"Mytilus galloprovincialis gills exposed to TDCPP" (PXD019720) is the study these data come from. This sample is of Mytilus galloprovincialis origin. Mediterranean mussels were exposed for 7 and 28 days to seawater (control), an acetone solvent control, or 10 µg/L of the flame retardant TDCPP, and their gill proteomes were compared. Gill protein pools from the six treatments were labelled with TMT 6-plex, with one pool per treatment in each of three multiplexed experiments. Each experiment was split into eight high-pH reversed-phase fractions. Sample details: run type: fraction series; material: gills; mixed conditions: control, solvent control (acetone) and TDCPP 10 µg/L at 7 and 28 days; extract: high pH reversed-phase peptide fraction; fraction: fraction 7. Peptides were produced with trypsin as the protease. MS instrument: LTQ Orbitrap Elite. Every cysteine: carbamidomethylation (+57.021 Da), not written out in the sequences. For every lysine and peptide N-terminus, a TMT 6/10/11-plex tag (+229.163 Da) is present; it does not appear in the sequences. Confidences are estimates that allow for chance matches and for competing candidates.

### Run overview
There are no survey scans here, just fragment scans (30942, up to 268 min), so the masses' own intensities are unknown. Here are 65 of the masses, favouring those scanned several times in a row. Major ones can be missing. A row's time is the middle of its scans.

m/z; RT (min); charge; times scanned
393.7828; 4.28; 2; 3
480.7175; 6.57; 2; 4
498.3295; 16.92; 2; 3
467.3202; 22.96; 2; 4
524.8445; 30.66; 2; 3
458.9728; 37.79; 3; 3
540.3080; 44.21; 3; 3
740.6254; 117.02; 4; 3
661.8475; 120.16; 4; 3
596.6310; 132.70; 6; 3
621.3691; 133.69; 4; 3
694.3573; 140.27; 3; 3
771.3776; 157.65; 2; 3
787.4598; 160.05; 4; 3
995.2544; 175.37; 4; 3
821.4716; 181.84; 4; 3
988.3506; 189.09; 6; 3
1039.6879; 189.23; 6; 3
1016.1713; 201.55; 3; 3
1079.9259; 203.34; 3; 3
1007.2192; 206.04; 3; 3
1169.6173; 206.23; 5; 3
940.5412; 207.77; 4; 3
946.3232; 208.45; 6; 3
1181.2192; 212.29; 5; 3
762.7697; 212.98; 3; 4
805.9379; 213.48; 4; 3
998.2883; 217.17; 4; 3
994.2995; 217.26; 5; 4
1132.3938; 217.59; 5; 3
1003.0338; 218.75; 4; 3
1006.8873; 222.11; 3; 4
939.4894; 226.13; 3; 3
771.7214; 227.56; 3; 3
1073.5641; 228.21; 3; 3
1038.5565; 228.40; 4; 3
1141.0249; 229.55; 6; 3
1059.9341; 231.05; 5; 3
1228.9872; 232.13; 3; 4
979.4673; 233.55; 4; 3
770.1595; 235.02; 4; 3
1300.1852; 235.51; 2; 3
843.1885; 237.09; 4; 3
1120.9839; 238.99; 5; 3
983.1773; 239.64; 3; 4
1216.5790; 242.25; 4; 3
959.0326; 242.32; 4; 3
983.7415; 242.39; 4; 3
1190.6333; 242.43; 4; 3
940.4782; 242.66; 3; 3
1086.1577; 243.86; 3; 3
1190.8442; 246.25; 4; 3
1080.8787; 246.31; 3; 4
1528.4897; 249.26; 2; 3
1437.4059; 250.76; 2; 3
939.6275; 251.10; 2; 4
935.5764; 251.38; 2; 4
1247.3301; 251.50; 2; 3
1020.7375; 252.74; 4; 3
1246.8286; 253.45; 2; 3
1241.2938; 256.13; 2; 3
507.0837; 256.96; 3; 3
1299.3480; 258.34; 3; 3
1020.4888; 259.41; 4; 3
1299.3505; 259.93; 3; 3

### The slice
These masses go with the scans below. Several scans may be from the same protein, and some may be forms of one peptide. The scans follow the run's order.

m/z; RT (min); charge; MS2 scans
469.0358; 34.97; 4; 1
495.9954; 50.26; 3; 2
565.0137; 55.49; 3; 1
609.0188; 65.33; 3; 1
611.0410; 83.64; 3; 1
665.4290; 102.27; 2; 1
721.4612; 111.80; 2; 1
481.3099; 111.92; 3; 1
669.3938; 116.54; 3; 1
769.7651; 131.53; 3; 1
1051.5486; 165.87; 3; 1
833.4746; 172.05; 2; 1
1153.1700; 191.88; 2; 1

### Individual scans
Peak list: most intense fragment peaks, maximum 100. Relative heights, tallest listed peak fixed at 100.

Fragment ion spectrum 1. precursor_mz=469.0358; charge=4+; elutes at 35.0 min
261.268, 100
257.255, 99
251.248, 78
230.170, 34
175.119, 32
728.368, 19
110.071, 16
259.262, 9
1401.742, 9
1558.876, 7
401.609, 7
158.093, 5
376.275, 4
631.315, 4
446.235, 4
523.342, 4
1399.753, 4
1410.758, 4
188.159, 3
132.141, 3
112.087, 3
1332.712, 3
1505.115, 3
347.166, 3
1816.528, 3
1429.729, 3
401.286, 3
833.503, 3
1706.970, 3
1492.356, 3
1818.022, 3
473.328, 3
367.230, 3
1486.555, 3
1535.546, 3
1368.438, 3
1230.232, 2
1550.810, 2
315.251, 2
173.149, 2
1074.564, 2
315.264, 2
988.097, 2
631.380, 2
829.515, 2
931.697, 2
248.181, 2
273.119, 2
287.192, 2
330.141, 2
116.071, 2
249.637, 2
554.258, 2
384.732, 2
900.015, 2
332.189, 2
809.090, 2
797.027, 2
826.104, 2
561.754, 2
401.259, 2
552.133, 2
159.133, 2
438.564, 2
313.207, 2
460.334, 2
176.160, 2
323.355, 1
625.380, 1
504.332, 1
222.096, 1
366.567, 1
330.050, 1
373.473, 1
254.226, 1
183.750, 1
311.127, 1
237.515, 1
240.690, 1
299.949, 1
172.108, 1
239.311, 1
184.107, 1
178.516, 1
Labelled peaks: 175.119 y1, 347.166 y3, 446.235 y4, 631.315 y6, 728.368 y7, 287.192 b1, 158.093 y1-NH3, 273.119 y2-NH3, 330.141 y3-NH3, 112.087 immonium R-NH3, 230.170 cleaved tag
Top candidate: GKSGKPGQVGDR (confidence 90%)
From: Collagen, type V/XI/XXIV/XXVII, alpha (MGAL_10B040765, A0A8B6G747)

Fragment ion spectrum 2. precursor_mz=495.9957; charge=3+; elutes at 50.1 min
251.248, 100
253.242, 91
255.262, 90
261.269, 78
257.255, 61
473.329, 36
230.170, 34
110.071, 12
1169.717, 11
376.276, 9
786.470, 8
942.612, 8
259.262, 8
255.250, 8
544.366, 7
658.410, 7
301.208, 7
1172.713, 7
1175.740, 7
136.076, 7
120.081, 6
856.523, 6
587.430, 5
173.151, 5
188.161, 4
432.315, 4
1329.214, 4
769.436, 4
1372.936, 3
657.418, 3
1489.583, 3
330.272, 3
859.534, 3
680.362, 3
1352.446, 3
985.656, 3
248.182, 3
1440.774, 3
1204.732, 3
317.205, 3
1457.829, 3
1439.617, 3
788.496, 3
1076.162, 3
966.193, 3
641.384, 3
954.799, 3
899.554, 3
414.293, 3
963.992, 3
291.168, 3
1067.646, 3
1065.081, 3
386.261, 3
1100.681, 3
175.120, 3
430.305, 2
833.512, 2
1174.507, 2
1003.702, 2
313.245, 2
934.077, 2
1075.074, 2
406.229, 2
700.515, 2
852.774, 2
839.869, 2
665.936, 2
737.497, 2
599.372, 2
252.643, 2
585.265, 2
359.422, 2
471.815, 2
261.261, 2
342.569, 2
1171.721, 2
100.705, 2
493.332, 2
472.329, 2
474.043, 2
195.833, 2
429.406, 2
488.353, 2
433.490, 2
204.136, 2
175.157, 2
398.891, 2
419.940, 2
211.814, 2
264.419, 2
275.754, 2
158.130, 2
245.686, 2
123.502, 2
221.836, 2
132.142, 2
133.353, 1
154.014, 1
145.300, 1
Labelled peaks: 376.276 y1, 473.329 y2, 544.366 y3, 658.410 y4, 786.470 y5, 899.554 y6, 587.430 b1, 700.515 b2, 942.612 b4, 471.815 b4++, 641.384 y4-NH3, 769.436 y5-NH3, 230.170 cleaved tag
Top candidate: KIQNAPK (confidence 90%)

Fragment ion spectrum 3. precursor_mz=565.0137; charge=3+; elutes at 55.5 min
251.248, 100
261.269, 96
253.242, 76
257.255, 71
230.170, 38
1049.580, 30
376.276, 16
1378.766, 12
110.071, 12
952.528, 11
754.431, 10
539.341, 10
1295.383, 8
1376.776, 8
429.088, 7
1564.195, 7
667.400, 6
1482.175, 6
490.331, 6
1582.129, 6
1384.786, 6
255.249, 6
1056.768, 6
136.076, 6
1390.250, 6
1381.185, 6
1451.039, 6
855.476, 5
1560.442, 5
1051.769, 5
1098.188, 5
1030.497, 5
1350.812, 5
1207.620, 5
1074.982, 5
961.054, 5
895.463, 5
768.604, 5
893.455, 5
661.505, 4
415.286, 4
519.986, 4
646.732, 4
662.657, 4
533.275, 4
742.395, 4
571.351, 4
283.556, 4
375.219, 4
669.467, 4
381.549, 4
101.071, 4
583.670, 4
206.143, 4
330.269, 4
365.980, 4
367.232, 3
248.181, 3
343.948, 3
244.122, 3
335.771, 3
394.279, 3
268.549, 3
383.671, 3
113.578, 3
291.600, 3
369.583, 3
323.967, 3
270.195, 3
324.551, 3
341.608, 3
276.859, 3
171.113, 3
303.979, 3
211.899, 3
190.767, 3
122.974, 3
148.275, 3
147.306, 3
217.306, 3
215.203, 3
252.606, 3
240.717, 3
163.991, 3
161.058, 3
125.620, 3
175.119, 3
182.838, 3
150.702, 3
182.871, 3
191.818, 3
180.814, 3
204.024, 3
Labelled peaks: 376.276 y1, 539.341 y2, 667.400 y3, 754.431 y4, 855.476 y5, 952.528 y6, 1049.580 y7, 101.071 immonium Q, 136.076 immonium Y, 230.170 cleaved tag
Top candidate: GKPPTSQYK (confidence 90%)
From: Terpene utilization protein AtuA (MGAL_10B037322, A0A8B6C4B4)

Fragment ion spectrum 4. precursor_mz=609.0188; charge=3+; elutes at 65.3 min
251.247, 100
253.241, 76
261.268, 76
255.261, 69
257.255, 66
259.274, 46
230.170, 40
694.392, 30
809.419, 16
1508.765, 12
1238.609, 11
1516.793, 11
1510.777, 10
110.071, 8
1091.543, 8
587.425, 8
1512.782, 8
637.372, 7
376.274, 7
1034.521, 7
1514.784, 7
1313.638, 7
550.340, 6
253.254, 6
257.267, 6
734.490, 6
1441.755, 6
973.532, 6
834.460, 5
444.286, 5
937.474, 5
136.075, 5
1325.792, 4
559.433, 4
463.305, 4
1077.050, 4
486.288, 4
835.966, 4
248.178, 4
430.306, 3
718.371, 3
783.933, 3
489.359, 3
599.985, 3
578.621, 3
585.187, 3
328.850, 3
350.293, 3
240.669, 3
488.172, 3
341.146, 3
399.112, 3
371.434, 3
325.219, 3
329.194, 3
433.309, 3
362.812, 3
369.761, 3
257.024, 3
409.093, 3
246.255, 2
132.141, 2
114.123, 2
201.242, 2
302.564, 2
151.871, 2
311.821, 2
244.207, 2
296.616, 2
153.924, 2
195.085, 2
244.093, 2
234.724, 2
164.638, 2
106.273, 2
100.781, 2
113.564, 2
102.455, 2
Labelled peaks: 376.274 y1, 463.305 y2, 550.340 y3, 637.372 y4, 694.392 y5, 809.419 y6, 937.474 y7, 1034.521 y8, 1091.543 y9, 1238.609 y10, 587.425 b1, 734.490 b2, 559.433 a1, 230.170 cleaved tag
Top candidate: KFGPQDGSSSK (confidence 90%)
From: Uncharacterized protein (MGAL_10B005756, A0A8B6H8R6)

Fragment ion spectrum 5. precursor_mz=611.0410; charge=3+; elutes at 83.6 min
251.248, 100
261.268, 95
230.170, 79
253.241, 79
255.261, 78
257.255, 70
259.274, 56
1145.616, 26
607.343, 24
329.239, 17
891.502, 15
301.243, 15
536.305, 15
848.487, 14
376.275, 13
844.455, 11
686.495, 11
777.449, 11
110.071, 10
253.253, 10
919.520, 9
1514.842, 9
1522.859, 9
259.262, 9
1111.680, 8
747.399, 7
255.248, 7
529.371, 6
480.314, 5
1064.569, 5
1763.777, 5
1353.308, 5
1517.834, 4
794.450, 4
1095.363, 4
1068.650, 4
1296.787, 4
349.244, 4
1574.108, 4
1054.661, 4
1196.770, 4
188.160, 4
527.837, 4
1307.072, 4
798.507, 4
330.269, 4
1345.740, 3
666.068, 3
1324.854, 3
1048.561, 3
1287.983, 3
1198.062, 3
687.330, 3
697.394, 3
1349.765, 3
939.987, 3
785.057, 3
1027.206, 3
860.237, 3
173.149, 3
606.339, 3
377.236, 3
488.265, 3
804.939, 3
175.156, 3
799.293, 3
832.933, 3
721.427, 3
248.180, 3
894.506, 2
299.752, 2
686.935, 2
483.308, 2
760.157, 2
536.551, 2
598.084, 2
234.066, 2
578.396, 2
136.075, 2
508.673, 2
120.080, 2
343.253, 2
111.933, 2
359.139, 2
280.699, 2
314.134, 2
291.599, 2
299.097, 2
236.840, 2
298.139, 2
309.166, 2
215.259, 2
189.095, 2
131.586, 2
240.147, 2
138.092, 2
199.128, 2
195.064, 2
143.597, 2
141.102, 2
Labelled peaks: 376.275 y1, 536.305 y2, 607.343 y3, 777.449 y5, 848.487 y6, 919.520 y7, 1048.561 y8, 1145.616 y9, 329.239 b1, 686.495 b2, 1054.661 b6, 527.837 b6++, 1111.680 b7, 483.308 b5-H2O++, 301.243 a1, 230.170 cleaved tag
Top candidate: VKPEAAGIACK (confidence 99%)
From: Uncharacterized protein (MGAL_10B005064, A0A8B6BUP0)

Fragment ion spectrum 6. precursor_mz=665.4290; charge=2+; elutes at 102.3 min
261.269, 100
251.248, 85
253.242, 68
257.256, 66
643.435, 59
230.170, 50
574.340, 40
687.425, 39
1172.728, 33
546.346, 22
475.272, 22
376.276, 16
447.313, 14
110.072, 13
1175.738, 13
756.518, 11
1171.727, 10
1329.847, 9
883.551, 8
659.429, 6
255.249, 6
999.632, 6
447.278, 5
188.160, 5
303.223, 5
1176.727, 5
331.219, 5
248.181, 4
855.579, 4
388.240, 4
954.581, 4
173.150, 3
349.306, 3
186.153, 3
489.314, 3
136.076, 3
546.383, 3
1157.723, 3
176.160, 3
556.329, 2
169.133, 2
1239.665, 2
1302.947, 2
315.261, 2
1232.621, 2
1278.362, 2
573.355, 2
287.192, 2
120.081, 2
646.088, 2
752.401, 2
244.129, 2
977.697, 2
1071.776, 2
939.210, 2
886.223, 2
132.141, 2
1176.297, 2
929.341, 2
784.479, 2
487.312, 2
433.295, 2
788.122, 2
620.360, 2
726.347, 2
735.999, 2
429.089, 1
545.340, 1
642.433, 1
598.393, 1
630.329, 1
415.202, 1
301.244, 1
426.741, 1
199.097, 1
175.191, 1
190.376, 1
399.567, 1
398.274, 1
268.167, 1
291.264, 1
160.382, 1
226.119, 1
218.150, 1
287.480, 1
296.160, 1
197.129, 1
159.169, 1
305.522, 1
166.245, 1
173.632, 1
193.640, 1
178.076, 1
Labelled peaks: 376.276 y1, 447.313 y2, 546.383 y3, 643.435 y4, 756.518 y5, 855.579 y6, 999.632 y8, 331.219 b1, 388.240 b2, 475.272 b3, 574.340 b4, 687.425 b5, 784.479 b6, 883.551 b7, 954.581 b8, 556.329 b4-H2O, 303.223 a1, 447.278 a3, 546.346 a4, 659.429 a5, 1329.847 precursor, 226.119 int. GSV-H2O, 244.129 int. GSV, 268.167 int. PVA, 230.170 cleaved tag
Top candidate: TGSVLPVAK (confidence 99%)
From: Speckle targeted PIP5K1A-regulated poly(A) polymerase (MGAL_10B014408, A0A8B6EVB3)

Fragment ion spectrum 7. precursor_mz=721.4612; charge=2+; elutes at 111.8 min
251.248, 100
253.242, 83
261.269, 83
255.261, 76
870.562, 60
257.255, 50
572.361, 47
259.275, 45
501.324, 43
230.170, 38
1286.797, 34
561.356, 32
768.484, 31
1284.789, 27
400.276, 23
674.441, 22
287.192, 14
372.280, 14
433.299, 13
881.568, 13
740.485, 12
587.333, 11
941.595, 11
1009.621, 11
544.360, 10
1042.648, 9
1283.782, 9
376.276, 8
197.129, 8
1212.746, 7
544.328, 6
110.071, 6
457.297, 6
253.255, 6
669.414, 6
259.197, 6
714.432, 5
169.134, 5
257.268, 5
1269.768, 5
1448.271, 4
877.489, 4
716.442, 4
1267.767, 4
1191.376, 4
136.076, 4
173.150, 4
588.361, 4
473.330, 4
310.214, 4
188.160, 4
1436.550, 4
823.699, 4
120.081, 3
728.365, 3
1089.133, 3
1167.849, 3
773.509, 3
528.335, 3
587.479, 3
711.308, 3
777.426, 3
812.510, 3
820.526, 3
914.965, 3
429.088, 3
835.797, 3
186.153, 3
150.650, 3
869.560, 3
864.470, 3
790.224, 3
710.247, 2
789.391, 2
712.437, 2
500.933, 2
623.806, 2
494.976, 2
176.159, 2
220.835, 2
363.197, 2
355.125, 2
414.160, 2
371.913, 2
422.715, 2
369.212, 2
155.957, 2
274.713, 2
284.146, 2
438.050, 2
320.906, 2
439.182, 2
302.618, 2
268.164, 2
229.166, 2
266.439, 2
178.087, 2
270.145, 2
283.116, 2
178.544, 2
Labelled peaks: 376.276 y1, 433.299 y2, 561.356 y3, 674.441 y4, 773.509 y5, 870.562 y6, 941.595 y7, 1042.648 y8, 287.192 b1, 400.276 b2, 501.324 b3, 572.361 b4, 669.414 b5, 768.484 b6, 881.568 b7, 1009.621 b8, 544.328 y3-NH3, 259.197 a1, 372.280 a2, 473.330 a3, 740.485 a6, 268.164 int. APV, 270.145 int. TAP, 310.214 int. PVI, 369.212 int. TAPV, 230.170 cleaved tag
Top candidate: GLTAPVIQGK (confidence 99%)
From: glutaryl-CoA dehydrogenase (ETF) (MGAL_10B089343, A0A8B6GA42)

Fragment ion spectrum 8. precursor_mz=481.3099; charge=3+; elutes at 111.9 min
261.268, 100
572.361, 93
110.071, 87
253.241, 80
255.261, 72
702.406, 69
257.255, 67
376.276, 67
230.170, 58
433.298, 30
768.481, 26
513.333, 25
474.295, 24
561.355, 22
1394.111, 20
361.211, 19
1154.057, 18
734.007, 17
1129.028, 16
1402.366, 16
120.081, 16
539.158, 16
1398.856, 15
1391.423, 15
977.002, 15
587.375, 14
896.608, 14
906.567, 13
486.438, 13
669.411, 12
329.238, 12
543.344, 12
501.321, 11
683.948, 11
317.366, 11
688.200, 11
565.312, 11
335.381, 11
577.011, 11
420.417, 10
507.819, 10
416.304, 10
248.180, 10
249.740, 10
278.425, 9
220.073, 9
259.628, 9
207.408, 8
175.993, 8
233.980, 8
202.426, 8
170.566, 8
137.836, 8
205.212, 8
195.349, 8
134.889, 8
The same neutral mass as scan 7, at another charge and at about the same time. Shared peaks include scan 7's b3, b4, b5, b6, y1, y2 and y3.
Labelled peaks: 376.276 y1, 433.298 y2, 561.355 y3, 501.321 b3, 572.361 b4, 669.411 b5, 768.481 b6, 543.344 y3-H2O, 230.170 cleaved tag
Top candidate: GLTAPVIQGK (confidence 99%)
From: glutaryl-CoA dehydrogenase (ETF) (MGAL_10B089343, A0A8B6GA42)

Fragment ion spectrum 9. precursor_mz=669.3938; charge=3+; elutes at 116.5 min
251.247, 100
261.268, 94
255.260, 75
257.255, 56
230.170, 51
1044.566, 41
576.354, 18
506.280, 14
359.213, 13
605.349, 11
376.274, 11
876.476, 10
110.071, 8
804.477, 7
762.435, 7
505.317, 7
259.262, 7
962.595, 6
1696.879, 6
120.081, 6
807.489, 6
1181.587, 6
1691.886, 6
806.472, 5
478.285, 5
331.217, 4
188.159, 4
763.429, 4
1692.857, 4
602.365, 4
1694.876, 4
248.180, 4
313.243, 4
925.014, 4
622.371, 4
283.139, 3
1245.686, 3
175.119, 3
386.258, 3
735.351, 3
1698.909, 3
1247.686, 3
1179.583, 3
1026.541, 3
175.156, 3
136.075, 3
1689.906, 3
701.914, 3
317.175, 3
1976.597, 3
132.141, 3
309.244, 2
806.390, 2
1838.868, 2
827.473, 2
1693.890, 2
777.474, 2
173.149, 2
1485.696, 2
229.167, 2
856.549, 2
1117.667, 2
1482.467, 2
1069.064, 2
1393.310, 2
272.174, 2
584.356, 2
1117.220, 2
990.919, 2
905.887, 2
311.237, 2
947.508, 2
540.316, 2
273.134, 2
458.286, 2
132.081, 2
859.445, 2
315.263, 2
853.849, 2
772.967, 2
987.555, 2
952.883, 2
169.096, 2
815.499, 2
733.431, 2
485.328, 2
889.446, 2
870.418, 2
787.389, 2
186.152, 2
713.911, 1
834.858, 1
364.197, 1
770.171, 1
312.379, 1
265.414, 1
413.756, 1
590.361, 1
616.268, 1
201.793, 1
Labelled peaks: 376.274 y1, 505.317 y2, 576.354 y3, 762.435 y4, 876.476 y5, 947.508 y6, 1044.566 y7, 359.213 b1, 506.280 b2, 605.349 b3, 859.445 y5-NH3, 331.217 a1, 478.285 a2, 283.139 int. PAN, 120.081 immonium F, 230.170 cleaved tag
Top candidate: EFVKPANWAEK (confidence 99%)
From: Uncharacterized protein (MGAL_10B005756, A0A8B6H8R6)

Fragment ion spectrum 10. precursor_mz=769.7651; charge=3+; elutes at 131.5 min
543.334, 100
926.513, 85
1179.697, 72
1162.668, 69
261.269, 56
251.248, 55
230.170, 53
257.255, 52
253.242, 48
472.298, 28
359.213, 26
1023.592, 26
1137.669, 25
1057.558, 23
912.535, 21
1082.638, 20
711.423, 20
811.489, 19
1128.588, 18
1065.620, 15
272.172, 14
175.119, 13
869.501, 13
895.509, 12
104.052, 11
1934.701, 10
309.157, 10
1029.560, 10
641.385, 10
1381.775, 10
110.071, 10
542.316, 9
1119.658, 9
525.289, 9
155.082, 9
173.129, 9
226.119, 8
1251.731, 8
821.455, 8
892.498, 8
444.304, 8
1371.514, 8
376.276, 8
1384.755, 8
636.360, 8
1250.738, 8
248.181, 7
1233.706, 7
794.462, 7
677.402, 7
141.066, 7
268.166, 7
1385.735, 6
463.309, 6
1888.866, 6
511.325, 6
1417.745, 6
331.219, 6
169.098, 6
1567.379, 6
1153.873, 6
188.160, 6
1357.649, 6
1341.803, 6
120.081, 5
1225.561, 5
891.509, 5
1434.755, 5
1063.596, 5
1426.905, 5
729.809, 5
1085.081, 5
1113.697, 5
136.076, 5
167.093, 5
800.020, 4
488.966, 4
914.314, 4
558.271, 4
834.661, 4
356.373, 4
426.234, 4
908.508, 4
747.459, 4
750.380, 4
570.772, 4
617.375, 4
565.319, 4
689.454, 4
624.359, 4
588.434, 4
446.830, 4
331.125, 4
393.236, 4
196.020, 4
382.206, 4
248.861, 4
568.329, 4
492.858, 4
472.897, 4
Labelled peaks: 175.119 y1, 272.172 y2, 542.316 y5, 641.385 y6, 811.489 y8, 912.535 y9, 1082.638 y11, 1179.697 y12, 1250.738 y13, 1381.775 y14, 359.213 b1, 472.298 b2, 543.334 b3, 711.423 b5, 869.501 b7, 926.513 b8, 1057.558 b9, 1128.588 b10, 525.289 y5-NH3, 624.359 y6-NH3, 794.462 y8-NH3, 895.509 y9-NH3, 1065.620 y11-NH3, 1162.668 y12-NH3, 1233.706 y13-NH3, 908.508 b8-H2O, 331.219 a1, 444.304 a2, 1029.560 a9, 155.082 int. PG, 169.098 int. AP, 226.119 int. PAG, 268.166 int. PGL, 426.234 int. PGLTG, 104.052 immonium M, 230.170 cleaved tag, 1251.731 y13 isotope
Top candidate: EIAPAGTGMAPGLTGLVGGRPR (confidence 99%)
From: Terpene utilization protein AtuA (MGAL_10B037322, A0A8B6C4B4)

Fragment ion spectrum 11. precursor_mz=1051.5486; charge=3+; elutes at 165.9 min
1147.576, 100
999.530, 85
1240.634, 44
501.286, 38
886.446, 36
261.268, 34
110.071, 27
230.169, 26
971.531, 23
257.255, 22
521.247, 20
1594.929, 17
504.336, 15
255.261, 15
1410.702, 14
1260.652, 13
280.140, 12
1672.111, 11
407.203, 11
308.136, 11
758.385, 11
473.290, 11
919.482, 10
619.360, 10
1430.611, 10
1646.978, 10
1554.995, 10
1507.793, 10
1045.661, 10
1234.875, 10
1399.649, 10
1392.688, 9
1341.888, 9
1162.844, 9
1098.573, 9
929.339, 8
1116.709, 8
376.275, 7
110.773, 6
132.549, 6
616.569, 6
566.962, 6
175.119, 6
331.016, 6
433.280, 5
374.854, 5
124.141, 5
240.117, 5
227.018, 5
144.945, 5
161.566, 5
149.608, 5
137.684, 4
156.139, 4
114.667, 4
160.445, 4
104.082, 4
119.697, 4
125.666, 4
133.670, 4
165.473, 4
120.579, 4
Labelled peaks: 376.275 y1, 504.336 y2, 619.360 y3, 919.482 y5, 1147.576 y7, 1260.652 y8, 501.286 b3, 758.385 b6, 886.446 b8, 999.530 b9, 1240.634 b12, 1410.702 b14, 1392.688 b14-H2O, 473.290 a3, 971.531 a9, 308.136 int. P(ox)GH, 407.203 int. P(ox)GHV, 110.071 immonium H, 230.169 cleaved tag
Top candidate: DGVP(ox)GSAGLP(ox)GAP(ox)GHVFVIPMNWDQK (confidence 40%)
From: Collagen, type V/XI/XXIV/XXVII, alpha (MGAL_10B040765, A0A8B6G747), if the peptide is right

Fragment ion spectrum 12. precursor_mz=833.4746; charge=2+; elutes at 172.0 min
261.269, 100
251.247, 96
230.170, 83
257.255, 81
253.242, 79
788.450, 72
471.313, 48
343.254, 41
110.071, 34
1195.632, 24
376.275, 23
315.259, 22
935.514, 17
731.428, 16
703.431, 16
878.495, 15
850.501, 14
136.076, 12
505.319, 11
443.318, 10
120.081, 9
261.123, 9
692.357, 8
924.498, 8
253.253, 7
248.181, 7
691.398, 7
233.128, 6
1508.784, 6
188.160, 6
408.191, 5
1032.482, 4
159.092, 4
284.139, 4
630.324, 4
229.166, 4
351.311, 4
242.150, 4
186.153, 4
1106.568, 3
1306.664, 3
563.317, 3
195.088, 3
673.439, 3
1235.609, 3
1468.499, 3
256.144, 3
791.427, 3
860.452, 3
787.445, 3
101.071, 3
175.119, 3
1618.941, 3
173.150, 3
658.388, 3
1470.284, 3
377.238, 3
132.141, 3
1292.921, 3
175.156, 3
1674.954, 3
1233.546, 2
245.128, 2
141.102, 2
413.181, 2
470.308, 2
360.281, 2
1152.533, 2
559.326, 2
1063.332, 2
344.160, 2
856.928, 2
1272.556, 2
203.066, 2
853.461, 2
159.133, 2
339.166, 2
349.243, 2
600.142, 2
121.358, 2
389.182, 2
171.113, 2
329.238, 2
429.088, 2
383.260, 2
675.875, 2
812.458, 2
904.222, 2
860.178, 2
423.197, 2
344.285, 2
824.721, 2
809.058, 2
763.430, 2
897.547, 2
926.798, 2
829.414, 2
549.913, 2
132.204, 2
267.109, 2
Labelled peaks: 376.275 y1, 505.319 y2, 691.398 y3, 788.450 y4, 935.514 y5, 1195.632 y7, 343.254 b1, 471.313 b2, 731.428 b4, 878.495 b5, 1306.664 y8-NH3, 315.259 a1, 443.318 a2, 703.431 a4, 850.501 a5, 389.182 int. QPY, 408.191 int. PYF, 413.181 int. PWE, 101.071 immonium Q, 120.081 immonium F, 136.076 immonium Y, 159.092 immonium W, 230.170 cleaved tag
Top candidate: LQPYFPWEK (confidence 99%)
From: Speckle targeted PIP5K1A-regulated poly(A) polymerase (MGAL_10B014408, A0A8B6EVB3)

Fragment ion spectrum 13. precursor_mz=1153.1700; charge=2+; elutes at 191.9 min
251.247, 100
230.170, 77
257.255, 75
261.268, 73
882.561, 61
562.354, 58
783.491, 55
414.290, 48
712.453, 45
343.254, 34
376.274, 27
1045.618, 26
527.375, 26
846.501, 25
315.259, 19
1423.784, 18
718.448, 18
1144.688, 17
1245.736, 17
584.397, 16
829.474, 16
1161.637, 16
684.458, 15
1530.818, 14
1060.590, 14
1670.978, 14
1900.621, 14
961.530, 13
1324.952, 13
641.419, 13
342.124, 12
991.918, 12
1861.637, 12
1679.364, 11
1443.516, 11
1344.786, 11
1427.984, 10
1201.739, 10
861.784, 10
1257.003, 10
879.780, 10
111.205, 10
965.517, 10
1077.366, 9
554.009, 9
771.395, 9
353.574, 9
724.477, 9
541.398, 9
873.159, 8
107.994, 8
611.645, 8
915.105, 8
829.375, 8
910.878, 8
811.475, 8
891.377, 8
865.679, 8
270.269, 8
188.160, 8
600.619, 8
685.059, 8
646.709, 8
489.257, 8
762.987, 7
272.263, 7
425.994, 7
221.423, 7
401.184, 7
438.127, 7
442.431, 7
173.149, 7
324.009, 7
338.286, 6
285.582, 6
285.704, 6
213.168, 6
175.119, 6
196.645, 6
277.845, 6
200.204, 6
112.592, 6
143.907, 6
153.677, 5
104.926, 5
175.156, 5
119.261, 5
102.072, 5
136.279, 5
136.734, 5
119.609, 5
Labelled peaks: 376.274 y1, 562.354 y2, 718.448 y4, 846.501 y5, 961.530 y6, 1060.590 y7, 1161.637 y8, 1423.784 y10, 343.254 b1, 414.290 b2, 527.375 b3, 584.397 b4, 641.419 b5, 712.453 b6, 783.491 b7, 882.561 b8, 1045.618 b9, 1144.688 b10, 1245.736 b11, 829.474 y5-NH3, 315.259 a1, 684.458 a6, 230.170 cleaved tag
Top candidate: LAIGGAAVYVTVDQGVWK (confidence 99%)
From: MICOS complex subunit MIC13 (AM593_01520, A0A409V7G5)

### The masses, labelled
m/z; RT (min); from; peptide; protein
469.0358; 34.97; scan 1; GKSGKPGQVGDR; Collagen, type V/XI/XXIV/XXVII, alpha (A0A8B6G747)
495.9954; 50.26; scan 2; KIQNAPK; -
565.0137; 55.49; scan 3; GKPPTSQYK; Terpene utilization protein AtuA (A0A8B6C4B4)
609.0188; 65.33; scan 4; KFGPQDGSSSK; Uncharacterized protein (A0A8B6H8R6)
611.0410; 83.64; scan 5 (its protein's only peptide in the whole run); VKPEAAGIACK; Uncharacterized protein (A0A8B6BUP0) (rests on one peptide)
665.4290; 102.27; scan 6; TGSVLPVAK; Speckle targeted PIP5K1A-regulated poly(A) polymerase (A0A8B6EVB3)
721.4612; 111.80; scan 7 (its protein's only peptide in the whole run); GLTAPVIQGK; glutaryl-CoA dehydrogenase (ETF) (A0A8B6GA42) (rests on one peptide)
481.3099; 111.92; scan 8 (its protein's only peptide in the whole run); GLTAPVIQGK; glutaryl-CoA dehydrogenase (ETF) (A0A8B6GA42) (rests on one peptide)
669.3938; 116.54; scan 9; EFVKPANWAEK; Uncharacterized protein (A0A8B6H8R6)
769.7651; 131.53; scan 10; EIAPAGTGMAPGLTGLVGGRPR; Terpene utilization protein AtuA (A0A8B6C4B4)
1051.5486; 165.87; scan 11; DGVP(ox)GSAGLP(ox)GAP(ox)GHVFVIPMNWDQK (only a guess); Collagen, type V/XI/XXIV/XXVII, alpha (A0A8B6G747), if the peptide is right
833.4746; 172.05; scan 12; LQPYFPWEK; Speckle targeted PIP5K1A-regulated poly(A) polymerase (A0A8B6EVB3)
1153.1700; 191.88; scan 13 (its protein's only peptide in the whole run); LAIGGAAVYVTVDQGVWK; MICOS complex subunit MIC13 (A0A409V7G5) (rests on one peptide)

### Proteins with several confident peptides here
- Scans 3 and 10: 2 peptides of Terpene utilization protein AtuA (MGAL_10B037322, A0A8B6C4B4). These scans cover residues 106-114 and 210-231 of its 409 residues.
- Scans 4 and 9: 2 peptides of Uncharacterized protein (MGAL_10B005756, A0A8B6H8R6). These scans cover residues 364-374 and 427-437 of its 693 residues.
- Scans 6 and 12: 2 peptides of Speckle targeted PIP5K1A-regulated poly(A) polymerase (MGAL_10B014408, A0A8B6EVB3). These scans cover residues 135-143 and 649-657 of its 978 residues.